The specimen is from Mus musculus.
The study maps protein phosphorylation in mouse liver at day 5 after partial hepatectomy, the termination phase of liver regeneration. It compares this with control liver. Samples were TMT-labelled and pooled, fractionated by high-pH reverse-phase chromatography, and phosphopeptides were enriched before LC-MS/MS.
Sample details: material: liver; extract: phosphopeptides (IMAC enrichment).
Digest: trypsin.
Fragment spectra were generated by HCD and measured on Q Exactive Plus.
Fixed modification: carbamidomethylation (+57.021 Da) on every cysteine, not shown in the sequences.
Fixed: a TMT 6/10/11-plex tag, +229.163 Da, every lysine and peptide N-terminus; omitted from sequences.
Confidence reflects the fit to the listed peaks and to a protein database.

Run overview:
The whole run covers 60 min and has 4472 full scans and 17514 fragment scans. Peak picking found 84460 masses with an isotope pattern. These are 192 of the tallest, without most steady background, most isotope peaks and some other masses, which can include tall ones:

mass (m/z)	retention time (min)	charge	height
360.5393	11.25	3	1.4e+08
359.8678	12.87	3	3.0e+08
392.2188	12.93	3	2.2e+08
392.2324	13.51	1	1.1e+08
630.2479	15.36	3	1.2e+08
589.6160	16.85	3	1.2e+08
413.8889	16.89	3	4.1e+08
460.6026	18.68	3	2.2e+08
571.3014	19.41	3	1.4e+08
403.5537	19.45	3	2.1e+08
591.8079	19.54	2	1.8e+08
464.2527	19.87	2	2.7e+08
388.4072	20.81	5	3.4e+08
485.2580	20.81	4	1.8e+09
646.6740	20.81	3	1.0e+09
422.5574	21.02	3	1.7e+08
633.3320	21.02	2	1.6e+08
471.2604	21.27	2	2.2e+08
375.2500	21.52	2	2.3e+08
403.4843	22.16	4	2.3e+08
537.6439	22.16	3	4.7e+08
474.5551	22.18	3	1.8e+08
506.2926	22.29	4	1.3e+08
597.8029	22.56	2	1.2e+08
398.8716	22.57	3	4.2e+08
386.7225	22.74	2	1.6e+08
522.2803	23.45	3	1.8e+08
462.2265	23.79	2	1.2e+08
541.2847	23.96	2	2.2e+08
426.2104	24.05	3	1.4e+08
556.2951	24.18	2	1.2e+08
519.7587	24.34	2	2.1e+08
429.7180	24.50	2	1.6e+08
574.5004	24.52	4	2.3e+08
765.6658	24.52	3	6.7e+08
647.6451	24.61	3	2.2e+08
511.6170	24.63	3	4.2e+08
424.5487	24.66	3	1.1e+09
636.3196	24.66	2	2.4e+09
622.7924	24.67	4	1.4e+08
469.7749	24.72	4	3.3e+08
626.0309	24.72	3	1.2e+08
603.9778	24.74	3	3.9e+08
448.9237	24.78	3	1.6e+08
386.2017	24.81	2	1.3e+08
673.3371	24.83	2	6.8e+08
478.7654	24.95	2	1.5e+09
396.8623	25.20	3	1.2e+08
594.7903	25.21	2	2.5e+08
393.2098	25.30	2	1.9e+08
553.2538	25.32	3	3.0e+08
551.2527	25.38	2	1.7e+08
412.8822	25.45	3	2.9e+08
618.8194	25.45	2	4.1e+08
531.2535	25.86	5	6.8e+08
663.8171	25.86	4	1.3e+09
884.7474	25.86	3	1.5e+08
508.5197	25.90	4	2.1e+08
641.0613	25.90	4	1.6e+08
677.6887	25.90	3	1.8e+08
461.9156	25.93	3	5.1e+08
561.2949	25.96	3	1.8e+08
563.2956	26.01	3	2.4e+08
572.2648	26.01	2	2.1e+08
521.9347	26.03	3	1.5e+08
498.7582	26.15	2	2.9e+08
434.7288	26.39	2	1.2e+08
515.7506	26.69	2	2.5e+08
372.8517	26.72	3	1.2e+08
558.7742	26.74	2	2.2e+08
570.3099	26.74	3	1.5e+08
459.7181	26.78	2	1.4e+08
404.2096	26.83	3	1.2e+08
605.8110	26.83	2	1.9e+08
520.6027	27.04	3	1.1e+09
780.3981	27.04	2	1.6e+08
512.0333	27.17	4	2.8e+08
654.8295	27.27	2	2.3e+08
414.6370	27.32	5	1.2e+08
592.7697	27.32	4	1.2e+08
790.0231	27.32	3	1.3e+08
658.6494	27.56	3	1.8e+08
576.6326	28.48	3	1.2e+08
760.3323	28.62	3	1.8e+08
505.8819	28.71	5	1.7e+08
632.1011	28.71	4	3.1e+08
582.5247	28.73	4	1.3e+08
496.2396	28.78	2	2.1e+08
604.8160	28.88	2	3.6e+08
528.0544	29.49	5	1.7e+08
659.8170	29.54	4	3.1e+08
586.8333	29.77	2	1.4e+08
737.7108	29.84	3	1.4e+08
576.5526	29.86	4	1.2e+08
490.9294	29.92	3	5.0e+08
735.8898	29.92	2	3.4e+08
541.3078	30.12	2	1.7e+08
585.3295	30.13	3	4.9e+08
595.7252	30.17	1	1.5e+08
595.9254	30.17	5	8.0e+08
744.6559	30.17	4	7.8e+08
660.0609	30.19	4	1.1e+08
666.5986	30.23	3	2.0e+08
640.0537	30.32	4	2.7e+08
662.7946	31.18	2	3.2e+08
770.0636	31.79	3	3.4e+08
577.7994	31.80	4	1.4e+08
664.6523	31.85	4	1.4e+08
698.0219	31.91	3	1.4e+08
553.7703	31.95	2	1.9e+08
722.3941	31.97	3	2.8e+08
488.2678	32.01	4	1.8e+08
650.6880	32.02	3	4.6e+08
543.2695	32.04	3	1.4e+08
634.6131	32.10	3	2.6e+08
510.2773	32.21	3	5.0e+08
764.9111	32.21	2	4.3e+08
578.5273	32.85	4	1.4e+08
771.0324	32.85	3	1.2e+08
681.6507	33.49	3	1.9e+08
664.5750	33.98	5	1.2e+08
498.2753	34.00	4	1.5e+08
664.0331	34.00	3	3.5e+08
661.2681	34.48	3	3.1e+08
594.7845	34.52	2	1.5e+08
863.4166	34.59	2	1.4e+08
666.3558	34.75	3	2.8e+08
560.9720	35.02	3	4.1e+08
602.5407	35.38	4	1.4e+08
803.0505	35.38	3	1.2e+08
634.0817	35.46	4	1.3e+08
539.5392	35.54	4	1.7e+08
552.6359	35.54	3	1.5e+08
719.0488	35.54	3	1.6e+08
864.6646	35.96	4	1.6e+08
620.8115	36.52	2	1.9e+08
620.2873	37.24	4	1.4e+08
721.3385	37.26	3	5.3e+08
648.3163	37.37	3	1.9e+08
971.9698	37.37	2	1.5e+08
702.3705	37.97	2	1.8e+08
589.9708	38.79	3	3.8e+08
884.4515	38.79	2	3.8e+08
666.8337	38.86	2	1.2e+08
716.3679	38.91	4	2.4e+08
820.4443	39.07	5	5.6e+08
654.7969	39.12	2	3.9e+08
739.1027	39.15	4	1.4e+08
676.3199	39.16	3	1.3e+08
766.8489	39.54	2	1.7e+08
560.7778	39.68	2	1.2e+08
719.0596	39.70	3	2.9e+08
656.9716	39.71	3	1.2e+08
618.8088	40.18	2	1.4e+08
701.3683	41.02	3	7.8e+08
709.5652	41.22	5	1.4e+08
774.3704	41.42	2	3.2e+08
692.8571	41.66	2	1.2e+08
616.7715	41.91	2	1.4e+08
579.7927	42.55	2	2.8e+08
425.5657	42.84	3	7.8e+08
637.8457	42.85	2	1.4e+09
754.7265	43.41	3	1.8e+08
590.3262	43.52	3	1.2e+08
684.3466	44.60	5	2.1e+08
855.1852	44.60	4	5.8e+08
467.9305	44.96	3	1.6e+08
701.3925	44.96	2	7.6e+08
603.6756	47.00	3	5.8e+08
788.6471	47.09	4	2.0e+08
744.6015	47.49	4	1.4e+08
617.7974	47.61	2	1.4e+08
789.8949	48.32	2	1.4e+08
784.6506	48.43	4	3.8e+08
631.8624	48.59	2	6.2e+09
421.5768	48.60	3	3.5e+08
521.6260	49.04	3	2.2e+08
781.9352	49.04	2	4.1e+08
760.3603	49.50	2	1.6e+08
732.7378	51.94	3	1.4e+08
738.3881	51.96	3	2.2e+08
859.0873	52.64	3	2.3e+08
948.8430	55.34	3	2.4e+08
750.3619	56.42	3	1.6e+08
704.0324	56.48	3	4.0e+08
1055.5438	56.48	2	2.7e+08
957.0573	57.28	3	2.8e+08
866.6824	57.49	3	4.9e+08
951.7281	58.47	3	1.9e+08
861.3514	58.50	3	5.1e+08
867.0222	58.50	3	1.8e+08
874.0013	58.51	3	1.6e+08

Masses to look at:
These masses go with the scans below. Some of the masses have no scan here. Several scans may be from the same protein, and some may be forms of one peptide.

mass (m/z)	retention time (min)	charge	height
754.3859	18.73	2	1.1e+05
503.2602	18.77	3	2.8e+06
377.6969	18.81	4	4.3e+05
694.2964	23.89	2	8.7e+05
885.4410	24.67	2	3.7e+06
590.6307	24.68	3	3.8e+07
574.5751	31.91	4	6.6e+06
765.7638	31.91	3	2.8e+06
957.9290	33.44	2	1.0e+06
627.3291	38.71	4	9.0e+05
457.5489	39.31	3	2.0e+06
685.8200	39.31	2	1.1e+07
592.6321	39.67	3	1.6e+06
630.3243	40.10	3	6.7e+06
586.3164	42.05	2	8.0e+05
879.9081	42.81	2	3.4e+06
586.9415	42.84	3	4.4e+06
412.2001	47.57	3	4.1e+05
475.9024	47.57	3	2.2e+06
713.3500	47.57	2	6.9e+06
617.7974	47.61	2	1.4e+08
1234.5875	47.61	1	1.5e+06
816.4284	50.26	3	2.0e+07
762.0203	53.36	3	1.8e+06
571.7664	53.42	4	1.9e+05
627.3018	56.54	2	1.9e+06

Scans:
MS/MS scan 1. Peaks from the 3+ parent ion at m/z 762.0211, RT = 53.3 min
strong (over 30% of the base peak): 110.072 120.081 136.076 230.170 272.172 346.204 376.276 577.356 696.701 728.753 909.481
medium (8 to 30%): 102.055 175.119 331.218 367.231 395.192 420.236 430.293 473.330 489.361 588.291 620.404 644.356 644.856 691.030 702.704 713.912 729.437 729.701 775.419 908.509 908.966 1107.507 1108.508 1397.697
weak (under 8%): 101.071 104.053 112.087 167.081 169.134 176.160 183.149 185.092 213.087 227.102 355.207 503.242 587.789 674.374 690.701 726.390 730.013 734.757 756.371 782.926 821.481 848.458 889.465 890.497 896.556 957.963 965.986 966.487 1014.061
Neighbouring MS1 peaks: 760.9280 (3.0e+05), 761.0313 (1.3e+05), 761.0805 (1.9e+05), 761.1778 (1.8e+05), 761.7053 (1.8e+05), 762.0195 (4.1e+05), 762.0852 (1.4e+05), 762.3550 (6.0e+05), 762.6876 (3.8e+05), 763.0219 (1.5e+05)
Annotated peaks: y1 = 175.119, y2 = 272.172, y6^2+ = 395.192, b1 = 331.218, b3 = 577.356, b5 = 821.481, b6 = 908.509, y6-H3PO4^2+ = 346.204, b6-H2O = 890.497, b10-H3PO4 = 1397.697, b14-H3PO4^2+ = 957.963, imm(Q) = 101.071, imm(E) = 102.055, imm(R-NH3) = 112.087, imm(F) = 120.081, imm(Y) = 136.076, intact tag = 230.170
Proposed peptide: TVFPFSYQES(+79.97)PPRS(+79.97)PR (95%)

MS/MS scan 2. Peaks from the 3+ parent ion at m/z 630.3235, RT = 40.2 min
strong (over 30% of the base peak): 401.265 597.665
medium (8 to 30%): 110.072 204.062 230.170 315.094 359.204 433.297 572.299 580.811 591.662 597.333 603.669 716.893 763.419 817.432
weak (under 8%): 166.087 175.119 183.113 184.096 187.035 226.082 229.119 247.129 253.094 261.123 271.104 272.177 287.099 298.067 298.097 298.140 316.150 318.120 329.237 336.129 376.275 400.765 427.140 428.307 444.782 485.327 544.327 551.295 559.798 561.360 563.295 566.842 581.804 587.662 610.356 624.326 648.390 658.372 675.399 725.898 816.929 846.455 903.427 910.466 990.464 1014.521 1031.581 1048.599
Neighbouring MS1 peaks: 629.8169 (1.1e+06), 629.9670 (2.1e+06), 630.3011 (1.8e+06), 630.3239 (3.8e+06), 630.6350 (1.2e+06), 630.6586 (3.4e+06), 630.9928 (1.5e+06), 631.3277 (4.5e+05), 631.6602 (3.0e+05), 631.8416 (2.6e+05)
Annotated peaks: y1 = 175.119, y3 = 359.204, b3^2+ = 401.265, b4^2+ = 444.782, b6^2+ = 566.842, b7^2+ = 610.356, y9-H3PO4 = 903.427, y10-H3PO4 = 990.464, b10-H3PO4^2+ = 716.893, p-H3PO4^3+ = 597.665, p-H2O^3+ = 624.326, intact tag = 230.170
Proposed peptide: KVDSPFSSGS(+79.97)PSR (80%); or KVDSPFSS(+79.97)GSPSR (15%)
The peaks do not settle the modification site.

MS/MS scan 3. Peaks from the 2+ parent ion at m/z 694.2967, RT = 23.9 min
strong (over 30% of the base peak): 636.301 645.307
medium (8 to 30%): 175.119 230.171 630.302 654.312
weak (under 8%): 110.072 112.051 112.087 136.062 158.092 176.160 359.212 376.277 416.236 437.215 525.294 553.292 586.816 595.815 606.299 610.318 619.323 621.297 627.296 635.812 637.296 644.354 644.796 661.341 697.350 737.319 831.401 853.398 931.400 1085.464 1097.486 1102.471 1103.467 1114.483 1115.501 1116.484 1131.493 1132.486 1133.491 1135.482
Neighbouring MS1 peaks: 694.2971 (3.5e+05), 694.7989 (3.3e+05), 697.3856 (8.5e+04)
Annotated peaks: y1 = 175.119, y3 = 437.215, b1 = 359.212, b2 = 416.236, b3 = 553.292, b4 = 610.318, b5 = 697.350, y1-NH3 = 158.092, y7-H3PO4 = 737.319, y9-H3PO4 = 931.400, b7-H3PO4 = 853.398, b9-H3PO4 = 1115.501, a3 = 525.294, p-H3PO4^2+ = 645.307, imm(H) = 110.072, imm(R-NH3) = 112.087, intact tag = 230.171
Proposed peptide: EGHGSSS(+79.97)FDR (50%); or EGHGSS(+79.97)SFDR (45%); or EGHGS(+79.97)SSFDR (5%)
The peaks do not settle the modification site.

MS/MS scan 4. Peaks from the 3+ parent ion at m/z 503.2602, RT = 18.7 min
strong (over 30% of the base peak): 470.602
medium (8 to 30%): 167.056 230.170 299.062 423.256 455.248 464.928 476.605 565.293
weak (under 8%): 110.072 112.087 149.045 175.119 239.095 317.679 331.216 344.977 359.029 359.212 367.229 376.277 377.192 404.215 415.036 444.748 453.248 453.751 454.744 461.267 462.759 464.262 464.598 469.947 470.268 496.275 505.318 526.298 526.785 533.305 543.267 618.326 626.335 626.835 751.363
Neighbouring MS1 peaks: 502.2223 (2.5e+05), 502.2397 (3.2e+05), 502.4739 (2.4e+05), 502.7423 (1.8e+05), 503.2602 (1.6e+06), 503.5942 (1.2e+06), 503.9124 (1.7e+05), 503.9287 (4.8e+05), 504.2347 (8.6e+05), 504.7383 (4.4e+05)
Annotated peaks: y1 = 376.277, y2 = 505.318, y3^2+ = 331.216, y5^2+ = 423.256, b1 = 359.212, b2 = 496.275, y7-H3PO4^2+ = 526.298, b3-H3PO4 = 565.293, b6-H3PO4^2+ = 453.248, p-H3PO4^3+ = 470.602, imm(H) = 110.072, imm(R-NH3) = 112.087, intact tag = 230.170
Proposed peptide: EHS(+79.97)PSREK (99%)

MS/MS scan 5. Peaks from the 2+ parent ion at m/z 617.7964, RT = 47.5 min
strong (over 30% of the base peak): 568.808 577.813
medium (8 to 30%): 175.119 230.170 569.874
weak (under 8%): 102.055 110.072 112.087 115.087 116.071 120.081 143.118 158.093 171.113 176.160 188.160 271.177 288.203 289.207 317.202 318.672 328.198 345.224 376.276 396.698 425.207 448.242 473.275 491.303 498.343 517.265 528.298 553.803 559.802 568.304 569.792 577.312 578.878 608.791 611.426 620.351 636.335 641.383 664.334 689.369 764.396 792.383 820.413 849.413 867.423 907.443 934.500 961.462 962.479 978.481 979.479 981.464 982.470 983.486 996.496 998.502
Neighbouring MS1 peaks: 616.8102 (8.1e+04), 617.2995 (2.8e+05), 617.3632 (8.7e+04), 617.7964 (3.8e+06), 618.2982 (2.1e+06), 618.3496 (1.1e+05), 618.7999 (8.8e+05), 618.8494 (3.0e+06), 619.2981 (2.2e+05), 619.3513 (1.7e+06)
Annotated peaks: y1 = 175.119, y2 = 288.203, y3 = 345.224, y5 = 620.351, b1 = 317.202, b2 = 448.242, y1-NH3 = 158.093, y2-NH3 = 271.177, y3-NH3 = 328.198, y6-H3PO4 = 689.369, y7-H3PO4 = 820.413, b3-H3PO4 = 517.265, b4-H3PO4 = 664.334, b5-H3PO4 = 792.383, b6-H3PO4 = 849.413, a1 = 289.207, p-H3PO4^2+ = 568.808, p-H2O^2+ = 608.791, int(GI-CO) = 143.118, int(GI) = 171.113, imm(R-NH3) = 112.087, imm(F) = 120.081, intact tag = 230.170
Proposed peptide: SMS(+79.97)FQGIR (99%)

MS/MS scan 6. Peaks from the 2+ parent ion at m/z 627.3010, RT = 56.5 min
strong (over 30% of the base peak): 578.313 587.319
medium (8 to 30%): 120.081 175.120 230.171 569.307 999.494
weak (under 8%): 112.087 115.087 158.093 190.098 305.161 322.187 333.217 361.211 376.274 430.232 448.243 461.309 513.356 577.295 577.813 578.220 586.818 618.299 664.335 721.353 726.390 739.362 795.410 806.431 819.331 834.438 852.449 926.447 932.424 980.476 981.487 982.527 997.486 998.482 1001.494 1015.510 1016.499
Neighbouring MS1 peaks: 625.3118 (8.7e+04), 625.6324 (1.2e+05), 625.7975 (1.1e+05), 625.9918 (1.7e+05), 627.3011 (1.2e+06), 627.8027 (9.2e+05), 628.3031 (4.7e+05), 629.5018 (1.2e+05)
Annotated peaks: y1 = 175.120, y2 = 322.187, y6 = 726.390, b1 = 361.211, b5 = 819.331, b6 = 932.424, y1-NH3 = 158.093, y2-NH3 = 305.161, y7-H3PO4 = 795.410, b2-H3PO4 = 430.232, b3-H3PO4 = 577.295, b4-H3PO4 = 664.335, b5-H3PO4 = 721.353, b6-H3PO4 = 834.438, a1 = 333.217, p-H3PO4^2+ = 578.313, p-H2O^2+ = 618.299, imm(R-NH3) = 112.087, imm(F) = 120.081, intact tag = 230.171
Proposed peptide: MS(+79.97)FSGIFR (85%); or MSFS(+79.97)GIFR (15%)
The peaks do not settle the modification site.

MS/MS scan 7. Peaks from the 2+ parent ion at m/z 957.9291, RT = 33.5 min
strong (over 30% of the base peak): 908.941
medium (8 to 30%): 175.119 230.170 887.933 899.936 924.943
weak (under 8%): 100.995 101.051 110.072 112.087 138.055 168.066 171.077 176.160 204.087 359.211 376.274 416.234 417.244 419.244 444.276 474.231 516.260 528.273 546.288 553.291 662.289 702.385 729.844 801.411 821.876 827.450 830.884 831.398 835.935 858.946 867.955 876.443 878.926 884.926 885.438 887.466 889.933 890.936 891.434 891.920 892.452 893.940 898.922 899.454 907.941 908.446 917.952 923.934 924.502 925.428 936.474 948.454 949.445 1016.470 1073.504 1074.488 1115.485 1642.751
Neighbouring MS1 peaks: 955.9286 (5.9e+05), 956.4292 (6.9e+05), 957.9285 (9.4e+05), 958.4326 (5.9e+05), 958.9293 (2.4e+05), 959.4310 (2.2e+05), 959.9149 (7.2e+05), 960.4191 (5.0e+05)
Annotated peaks: y1 = 175.119, y3 = 417.244, y4 = 546.288, y5 = 702.385, b1 = 359.211, b2 = 416.234, b3 = 553.291, y4-H2O = 528.273, y7-NH3^2+ = 474.231, y13-H3PO4^2+ = 729.844, b9-H3PO4 = 1115.485, b13-H3PO4 = 1642.751, b13-H3PO4^2+ = 821.876, p-H3PO4^2+ = 908.941, imm(H) = 110.072, imm(R-NH3) = 112.087, intact tag = 230.170
Proposed peptide: EGHGS(+79.97)SSFDRELER (35%); or EGHGSSS(+79.97)FDRELER (30%); or EGHGSS(+79.97)SFDRELER (30%)
The peaks do not settle the modification site.

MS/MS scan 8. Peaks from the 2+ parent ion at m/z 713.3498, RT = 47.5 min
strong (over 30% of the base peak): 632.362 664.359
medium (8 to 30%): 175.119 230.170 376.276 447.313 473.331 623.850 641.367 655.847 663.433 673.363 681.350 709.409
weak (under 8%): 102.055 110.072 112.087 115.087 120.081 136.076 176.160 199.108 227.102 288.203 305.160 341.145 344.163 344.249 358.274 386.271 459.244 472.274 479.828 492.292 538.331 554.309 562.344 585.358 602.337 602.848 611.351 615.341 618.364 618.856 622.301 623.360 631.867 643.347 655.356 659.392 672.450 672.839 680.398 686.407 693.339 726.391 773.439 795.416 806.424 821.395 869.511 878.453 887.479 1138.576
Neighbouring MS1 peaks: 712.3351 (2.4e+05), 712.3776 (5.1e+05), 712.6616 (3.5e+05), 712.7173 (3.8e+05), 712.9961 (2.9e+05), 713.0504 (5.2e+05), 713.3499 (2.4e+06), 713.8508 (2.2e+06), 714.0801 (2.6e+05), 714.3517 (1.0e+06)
Annotated peaks: y1 = 175.119, y4 = 492.292, y6 = 726.391, b1 = 386.271, y2-NH3 = 305.160, y7-H3PO4 = 795.416, b3-H3PO4 = 602.337, a1 = 358.274, p-H3PO4^2+ = 664.359, p-CH4SO^2+ = 681.350, imm(R-NH3) = 112.087, imm(F) = 120.081, intact tag = 230.170
Proposed peptide: RM(+15.99)S(+79.97)FSGIFR (98%)

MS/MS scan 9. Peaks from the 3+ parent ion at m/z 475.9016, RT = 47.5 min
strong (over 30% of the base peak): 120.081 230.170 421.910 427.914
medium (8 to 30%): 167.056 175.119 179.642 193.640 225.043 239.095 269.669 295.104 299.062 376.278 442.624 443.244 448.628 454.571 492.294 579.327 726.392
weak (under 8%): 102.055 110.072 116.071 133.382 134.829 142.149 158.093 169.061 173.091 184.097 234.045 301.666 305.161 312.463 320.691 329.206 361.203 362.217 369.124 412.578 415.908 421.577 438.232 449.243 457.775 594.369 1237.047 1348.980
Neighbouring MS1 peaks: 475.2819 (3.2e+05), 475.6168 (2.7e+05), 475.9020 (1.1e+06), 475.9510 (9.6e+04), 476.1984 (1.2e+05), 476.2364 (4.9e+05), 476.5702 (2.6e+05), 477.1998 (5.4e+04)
The same neutral mass as scan 8, at another charge and at about the same time. Recurring here: scan 8's y1, y4 and y6.
Annotated peaks: y1 = 175.119, y4 = 492.294, y5 = 579.327, y6 = 726.392, b1^2+ = 193.640, y1-NH3 = 158.093, y2-NH3 = 305.161, b3-H3PO4^2+ = 301.666, p-H3PO4^3+ = 443.244, p-CH4SO^3+ = 454.571, imm(F) = 120.081, intact tag = 230.170
Proposed peptide: RM(+15.99)S(+79.97)FSGIFR (99%)

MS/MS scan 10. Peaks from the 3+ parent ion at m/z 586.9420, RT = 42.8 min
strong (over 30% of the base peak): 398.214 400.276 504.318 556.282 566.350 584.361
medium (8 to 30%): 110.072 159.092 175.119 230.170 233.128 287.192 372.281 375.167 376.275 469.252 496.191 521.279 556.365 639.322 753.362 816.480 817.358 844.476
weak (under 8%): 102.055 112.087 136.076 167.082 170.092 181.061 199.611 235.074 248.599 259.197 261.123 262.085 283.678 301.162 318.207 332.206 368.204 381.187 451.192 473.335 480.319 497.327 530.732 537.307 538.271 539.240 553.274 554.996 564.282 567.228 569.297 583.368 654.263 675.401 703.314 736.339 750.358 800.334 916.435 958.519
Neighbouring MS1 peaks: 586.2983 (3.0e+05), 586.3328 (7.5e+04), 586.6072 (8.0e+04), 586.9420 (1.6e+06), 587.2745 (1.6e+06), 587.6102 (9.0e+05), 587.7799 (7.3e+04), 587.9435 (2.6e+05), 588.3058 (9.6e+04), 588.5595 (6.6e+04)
Annotated peaks: y1 = 175.119, y4 = 496.191, y4^2+ = 248.599, y5 = 567.228, y6 = 654.263, b1 = 287.192, b2 = 400.276, b3 = 497.327, b4 = 584.361, b6 = 844.476, b7 = 958.519, y3-H3PO4 = 301.162, y4-H3PO4 = 398.214, y4-H3PO4^2+ = 199.611, y5-H3PO4 = 469.252, y6-H3PO4 = 556.282, y7-H3PO4 = 703.314, y8-H3PO4 = 817.358, y10-H3PO4^2+ = 539.240, b4-H2O = 566.350, a1 = 259.197, a2 = 372.281, a4 = 556.365, a6 = 816.480, int(PY-CO) = 233.128, int(M(+15.99)S) = 235.074, int(PY) = 261.123, int(NM(+15.99)) = 262.085, int(PYN) = 375.167, imm(R-NH3) = 112.087, imm(Y) = 136.076, intact tag = 230.170
Proposed peptide: GLPSPYNM(+15.99)SAPGS(+79.97)R (99%)

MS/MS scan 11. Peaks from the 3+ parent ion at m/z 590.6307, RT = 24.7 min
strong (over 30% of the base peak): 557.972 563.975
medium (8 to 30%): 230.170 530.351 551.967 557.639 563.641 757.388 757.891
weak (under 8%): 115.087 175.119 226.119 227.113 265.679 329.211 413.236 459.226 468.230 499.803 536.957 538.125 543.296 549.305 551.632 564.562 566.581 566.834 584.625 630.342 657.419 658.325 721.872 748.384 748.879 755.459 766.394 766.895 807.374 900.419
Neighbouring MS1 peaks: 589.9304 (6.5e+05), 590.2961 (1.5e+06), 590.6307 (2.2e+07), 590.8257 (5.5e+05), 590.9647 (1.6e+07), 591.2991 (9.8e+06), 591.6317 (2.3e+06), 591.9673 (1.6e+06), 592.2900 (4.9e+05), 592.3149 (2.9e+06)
Annotated peaks: y3 = 530.351, y3^2+ = 265.679, y5 = 755.459, y7^2+ = 499.803, y9^2+ = 630.342, b3-H3PO4 = 413.236, b7-H3PO4^2+ = 459.226, p-H3PO4^3+ = 557.972, p-H2O^3+ = 584.625, int(PQ) = 226.119, intact tag = 230.170
Proposed peptide: GGS(+79.97)TCSRPQPGK (90%)

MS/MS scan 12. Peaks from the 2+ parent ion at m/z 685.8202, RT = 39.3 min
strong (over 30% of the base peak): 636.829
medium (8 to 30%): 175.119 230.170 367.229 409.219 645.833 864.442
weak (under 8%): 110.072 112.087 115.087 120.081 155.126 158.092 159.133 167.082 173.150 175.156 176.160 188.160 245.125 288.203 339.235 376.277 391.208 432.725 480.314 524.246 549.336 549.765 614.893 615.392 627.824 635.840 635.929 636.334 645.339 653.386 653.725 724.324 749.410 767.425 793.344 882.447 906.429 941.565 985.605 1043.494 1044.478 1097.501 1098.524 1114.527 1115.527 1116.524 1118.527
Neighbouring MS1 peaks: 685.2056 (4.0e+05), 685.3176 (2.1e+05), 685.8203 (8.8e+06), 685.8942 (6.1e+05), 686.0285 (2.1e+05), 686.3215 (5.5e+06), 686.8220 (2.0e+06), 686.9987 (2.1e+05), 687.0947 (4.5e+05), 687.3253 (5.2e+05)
Annotated peaks: y1 = 175.119, y3 = 409.219, y4 = 524.246, y6 = 724.324, b1 = 367.229, b2 = 480.314, y1-NH3 = 158.092, y2-NH3 = 245.125, y3-H2O = 391.208, y7-H3PO4 = 793.344, y8-H3PO4 = 906.429, b3-H3PO4 = 549.336, b5-H3PO4 = 749.410, b6-H3PO4 = 864.442, b6-H3PO4^2+ = 432.725, a1 = 339.235, p-H3PO4^2+ = 636.829, imm(H) = 110.072, imm(R-NH3) = 112.087, imm(F) = 120.081, intact tag = 230.170
Proposed peptide: HLS(+79.97)AEDFSR (99%)

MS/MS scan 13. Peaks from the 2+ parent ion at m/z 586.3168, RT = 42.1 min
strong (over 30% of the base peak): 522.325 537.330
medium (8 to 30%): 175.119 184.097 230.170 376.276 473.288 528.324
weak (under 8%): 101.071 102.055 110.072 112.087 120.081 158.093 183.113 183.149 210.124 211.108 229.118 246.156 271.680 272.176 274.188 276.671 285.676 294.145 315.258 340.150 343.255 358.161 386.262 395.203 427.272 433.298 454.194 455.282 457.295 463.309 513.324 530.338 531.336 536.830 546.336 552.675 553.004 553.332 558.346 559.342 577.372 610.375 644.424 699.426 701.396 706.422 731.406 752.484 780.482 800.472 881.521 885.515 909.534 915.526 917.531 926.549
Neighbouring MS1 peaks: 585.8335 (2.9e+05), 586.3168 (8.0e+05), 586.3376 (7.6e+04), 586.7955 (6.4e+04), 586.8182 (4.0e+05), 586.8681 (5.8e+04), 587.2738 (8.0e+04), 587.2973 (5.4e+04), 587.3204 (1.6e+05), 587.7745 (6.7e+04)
Annotated peaks: y1 = 175.119, y2 = 274.188, b1 = 343.255, b3 = 531.336, b4 = 644.424, y1-NH3 = 158.093, y7-H3PO4 = 731.406, b3-H2O = 513.324, b6-H3PO4 = 800.472, a1 = 315.258, p-H3PO4^2+ = 537.330, imm(R-NH3) = 112.087, intact tag = 230.170
Proposed peptide: ISTISS(+79.97)VR (65%); or ISTIS(+79.97)SVR (30%)
The peaks do not settle the modification site.

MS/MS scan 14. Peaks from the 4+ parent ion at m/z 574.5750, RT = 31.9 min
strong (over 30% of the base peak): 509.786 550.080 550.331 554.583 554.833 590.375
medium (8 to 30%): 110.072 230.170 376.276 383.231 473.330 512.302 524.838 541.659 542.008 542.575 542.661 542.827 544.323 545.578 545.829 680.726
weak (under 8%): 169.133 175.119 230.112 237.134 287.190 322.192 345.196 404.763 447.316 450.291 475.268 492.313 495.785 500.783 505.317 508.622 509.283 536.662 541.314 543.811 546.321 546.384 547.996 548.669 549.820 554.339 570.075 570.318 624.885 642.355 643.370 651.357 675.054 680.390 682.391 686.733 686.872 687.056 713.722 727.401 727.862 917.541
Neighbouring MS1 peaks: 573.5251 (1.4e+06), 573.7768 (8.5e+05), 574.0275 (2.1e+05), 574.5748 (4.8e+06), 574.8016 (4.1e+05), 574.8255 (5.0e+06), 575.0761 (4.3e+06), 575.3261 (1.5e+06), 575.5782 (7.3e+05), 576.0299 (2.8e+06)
Annotated peaks: y1 = 376.276, y2 = 473.330, y7^2+ = 492.313, y9^2+ = 590.375, b1 = 287.190, b3 = 512.302, b5^2+ = 383.231, b7^2+ = 475.268, y5-NH3^2+ = 404.763, y10-H3PO4^2+ = 624.885, b8-H3PO4^2+ = 509.786, b11-H3PO4^2+ = 651.357, b12-H3PO4^2+ = 686.872, p-H3PO4^4+ = 550.080, p-H2O^4+ = 570.075, p-NH3^4+ = 570.318, intact tag = 230.170, p-H3PO4^4+ isotope = 550.331
Proposed peptide: GPQPRPSS(+79.97)PVSAPVRPK (98%)

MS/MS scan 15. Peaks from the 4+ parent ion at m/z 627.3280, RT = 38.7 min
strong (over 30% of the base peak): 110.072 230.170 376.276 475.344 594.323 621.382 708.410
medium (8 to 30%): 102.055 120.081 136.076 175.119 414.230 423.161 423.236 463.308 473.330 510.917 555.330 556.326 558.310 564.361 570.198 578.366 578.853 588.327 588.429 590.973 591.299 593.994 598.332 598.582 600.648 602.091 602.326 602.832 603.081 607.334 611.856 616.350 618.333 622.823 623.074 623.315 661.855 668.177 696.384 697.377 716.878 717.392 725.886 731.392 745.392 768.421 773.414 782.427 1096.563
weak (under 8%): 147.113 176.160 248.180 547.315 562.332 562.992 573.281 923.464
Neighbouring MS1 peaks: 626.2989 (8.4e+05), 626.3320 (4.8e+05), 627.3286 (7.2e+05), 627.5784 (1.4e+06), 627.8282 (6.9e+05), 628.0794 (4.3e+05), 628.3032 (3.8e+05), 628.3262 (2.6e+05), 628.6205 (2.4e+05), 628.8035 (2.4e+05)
Annotated peaks: y1 = 376.276, y2 = 463.308, y3 = 564.361, y4 = 621.382, y5 = 708.410, y6^2+ = 423.236, y6-H2O^2+ = 414.230, b11-H3PO4^2+ = 725.886, b12-H3PO4^2+ = 782.427, p-H3PO4^4+ = 602.832, p-H2O^4+ = 622.823, p-NH3^4+ = 623.074, imm(H) = 110.072, imm(F) = 120.081, intact tag = 230.170, p-H3PO4^4+ isotope = 603.081
Proposed peptide: SLPDRT(+79.97)PFHTSLHSGTSK (25%); or SLPDRTPFHTS(+79.97)LHSGTSK (25%); or S(+79.97)LPDRTPFHTSLHSGTSK (20%); or SLPDRTPFHT(+79.97)SLHSGTSK (15%)
The peaks do not settle the modification site.

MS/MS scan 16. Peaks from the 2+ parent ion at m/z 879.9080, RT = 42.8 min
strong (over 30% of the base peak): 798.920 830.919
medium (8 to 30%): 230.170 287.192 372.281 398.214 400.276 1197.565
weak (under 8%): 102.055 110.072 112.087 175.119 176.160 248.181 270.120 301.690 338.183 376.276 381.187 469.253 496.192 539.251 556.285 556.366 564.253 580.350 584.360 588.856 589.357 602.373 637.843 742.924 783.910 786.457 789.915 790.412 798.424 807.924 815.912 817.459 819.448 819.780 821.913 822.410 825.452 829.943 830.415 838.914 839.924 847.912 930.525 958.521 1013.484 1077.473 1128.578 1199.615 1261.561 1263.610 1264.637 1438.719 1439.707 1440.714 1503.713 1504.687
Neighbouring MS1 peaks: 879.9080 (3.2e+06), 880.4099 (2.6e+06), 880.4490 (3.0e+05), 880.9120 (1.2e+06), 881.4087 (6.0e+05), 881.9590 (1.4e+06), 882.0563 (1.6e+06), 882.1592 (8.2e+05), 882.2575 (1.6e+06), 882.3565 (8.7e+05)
Same neutral mass as scan 10, in a different charge state and at about the same time. Shared peaks include scan 10's b1, b2, b4, b7, y1 and y4.
Annotated peaks: y1 = 175.119, y4 = 496.192, b1 = 287.192, b2 = 400.276, b4 = 584.360, b7 = 958.521, y4-H3PO4 = 398.214, y5-H3PO4 = 469.253, y6-H3PO4 = 556.285, y10-H3PO4 = 1077.473, y12-H3PO4 = 1261.561, a2 = 372.281, a4 = 556.366, a7 = 930.525, p-H3PO4^2+ = 830.919, p-CH4SO^2+ = 847.912, imm(R-NH3) = 112.087, intact tag = 230.170
Proposed peptide: GLPSPYNM(+15.99)SAPGS(+79.97)R (99%)

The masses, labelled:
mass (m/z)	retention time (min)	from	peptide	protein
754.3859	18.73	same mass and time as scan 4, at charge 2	EHS(+79.97)PSREK	Prpf38b
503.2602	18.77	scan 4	EHS(+79.97)PSREK	Prpf38b
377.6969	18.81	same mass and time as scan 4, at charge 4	EHS(+79.97)PSREK	Prpf38b
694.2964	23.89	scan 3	EGHGSSS(+79.97)FDR (site uncertain)	Prpf38b
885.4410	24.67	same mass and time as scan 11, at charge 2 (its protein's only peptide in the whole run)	GGS(+79.97)TCSRPQPGK	Hpn (rests on one peptide)
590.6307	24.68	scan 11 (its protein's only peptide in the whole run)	GGS(+79.97)TCSRPQPGK	Hpn (rests on one peptide)
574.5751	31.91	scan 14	GPQPRPSS(+79.97)PVSAPVRPK	Prkag2
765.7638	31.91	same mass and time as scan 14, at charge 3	GPQPRPSS(+79.97)PVSAPVRPK	Prkag2
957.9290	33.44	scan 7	EGHGS(+79.97)SSFDRELER (site uncertain)	Prpf38b
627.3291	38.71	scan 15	SLPDRT(+79.97)PFHTSLHSGTSK (site uncertain)	Dmtn
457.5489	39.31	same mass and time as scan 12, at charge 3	HLS(+79.97)AEDFSR	Dmtn
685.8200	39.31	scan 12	HLS(+79.97)AEDFSR	Dmtn
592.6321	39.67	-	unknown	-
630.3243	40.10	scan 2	KVDSPFSSGS(+79.97)PSR (site uncertain)	Prkag2
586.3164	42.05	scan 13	ISTISS(+79.97)VR (site uncertain)	Dsp
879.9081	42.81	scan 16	GLPSPYNM(+15.99)SAPGS(+79.97)R	Dsp
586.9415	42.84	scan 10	GLPSPYNM(+15.99)SAPGS(+79.97)R	Dsp
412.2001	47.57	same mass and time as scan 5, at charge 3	SMS(+79.97)FQGIR	Dsp
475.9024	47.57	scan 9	RM(+15.99)S(+79.97)FSGIFR	Prkag2
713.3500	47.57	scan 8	RM(+15.99)S(+79.97)FSGIFR	Prkag2
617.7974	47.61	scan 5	SMS(+79.97)FQGIR	Dsp
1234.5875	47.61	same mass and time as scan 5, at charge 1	SMS(+79.97)FQGIR	Dsp
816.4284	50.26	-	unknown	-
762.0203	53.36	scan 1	TVFPFSYQES(+79.97)PPRS(+79.97)PR	Prkag2
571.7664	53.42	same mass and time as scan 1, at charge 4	TVFPFSYQES(+79.97)PPRS(+79.97)PR	Prkag2
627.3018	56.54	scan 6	MS(+79.97)FSGIFR (site uncertain)	Prkag2

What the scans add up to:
- Scans 1, 2, 6, 8, 9 and 14: 5 peptides of 5'-AMP-activated protein kinase subunit gamma-2 (Prkag2, Q91WG5). These scans cover residues 62-74, 80-96 and 104-128 of its 566 residues.
- Scans 3, 4 and 7: 3 peptides of Pre-mRNA-splicing factor 38B (Prpf38b, Q80SY5). These scans cover residues 285-298 and 485-492 of its 542 residues.
- Scans 5, 10, 13 and 16: 3 peptides of Desmoplakin (Dsp, E9Q557). These scans cover residues 2219-2226, 2605-2612 and 2824-2837 of its 2883 residues.
- Scans 12 and 15: 2 peptides of Dematin (Dmtn, Q9WV69). These scans cover residues 269-286 and 370-378 of its 405 residues.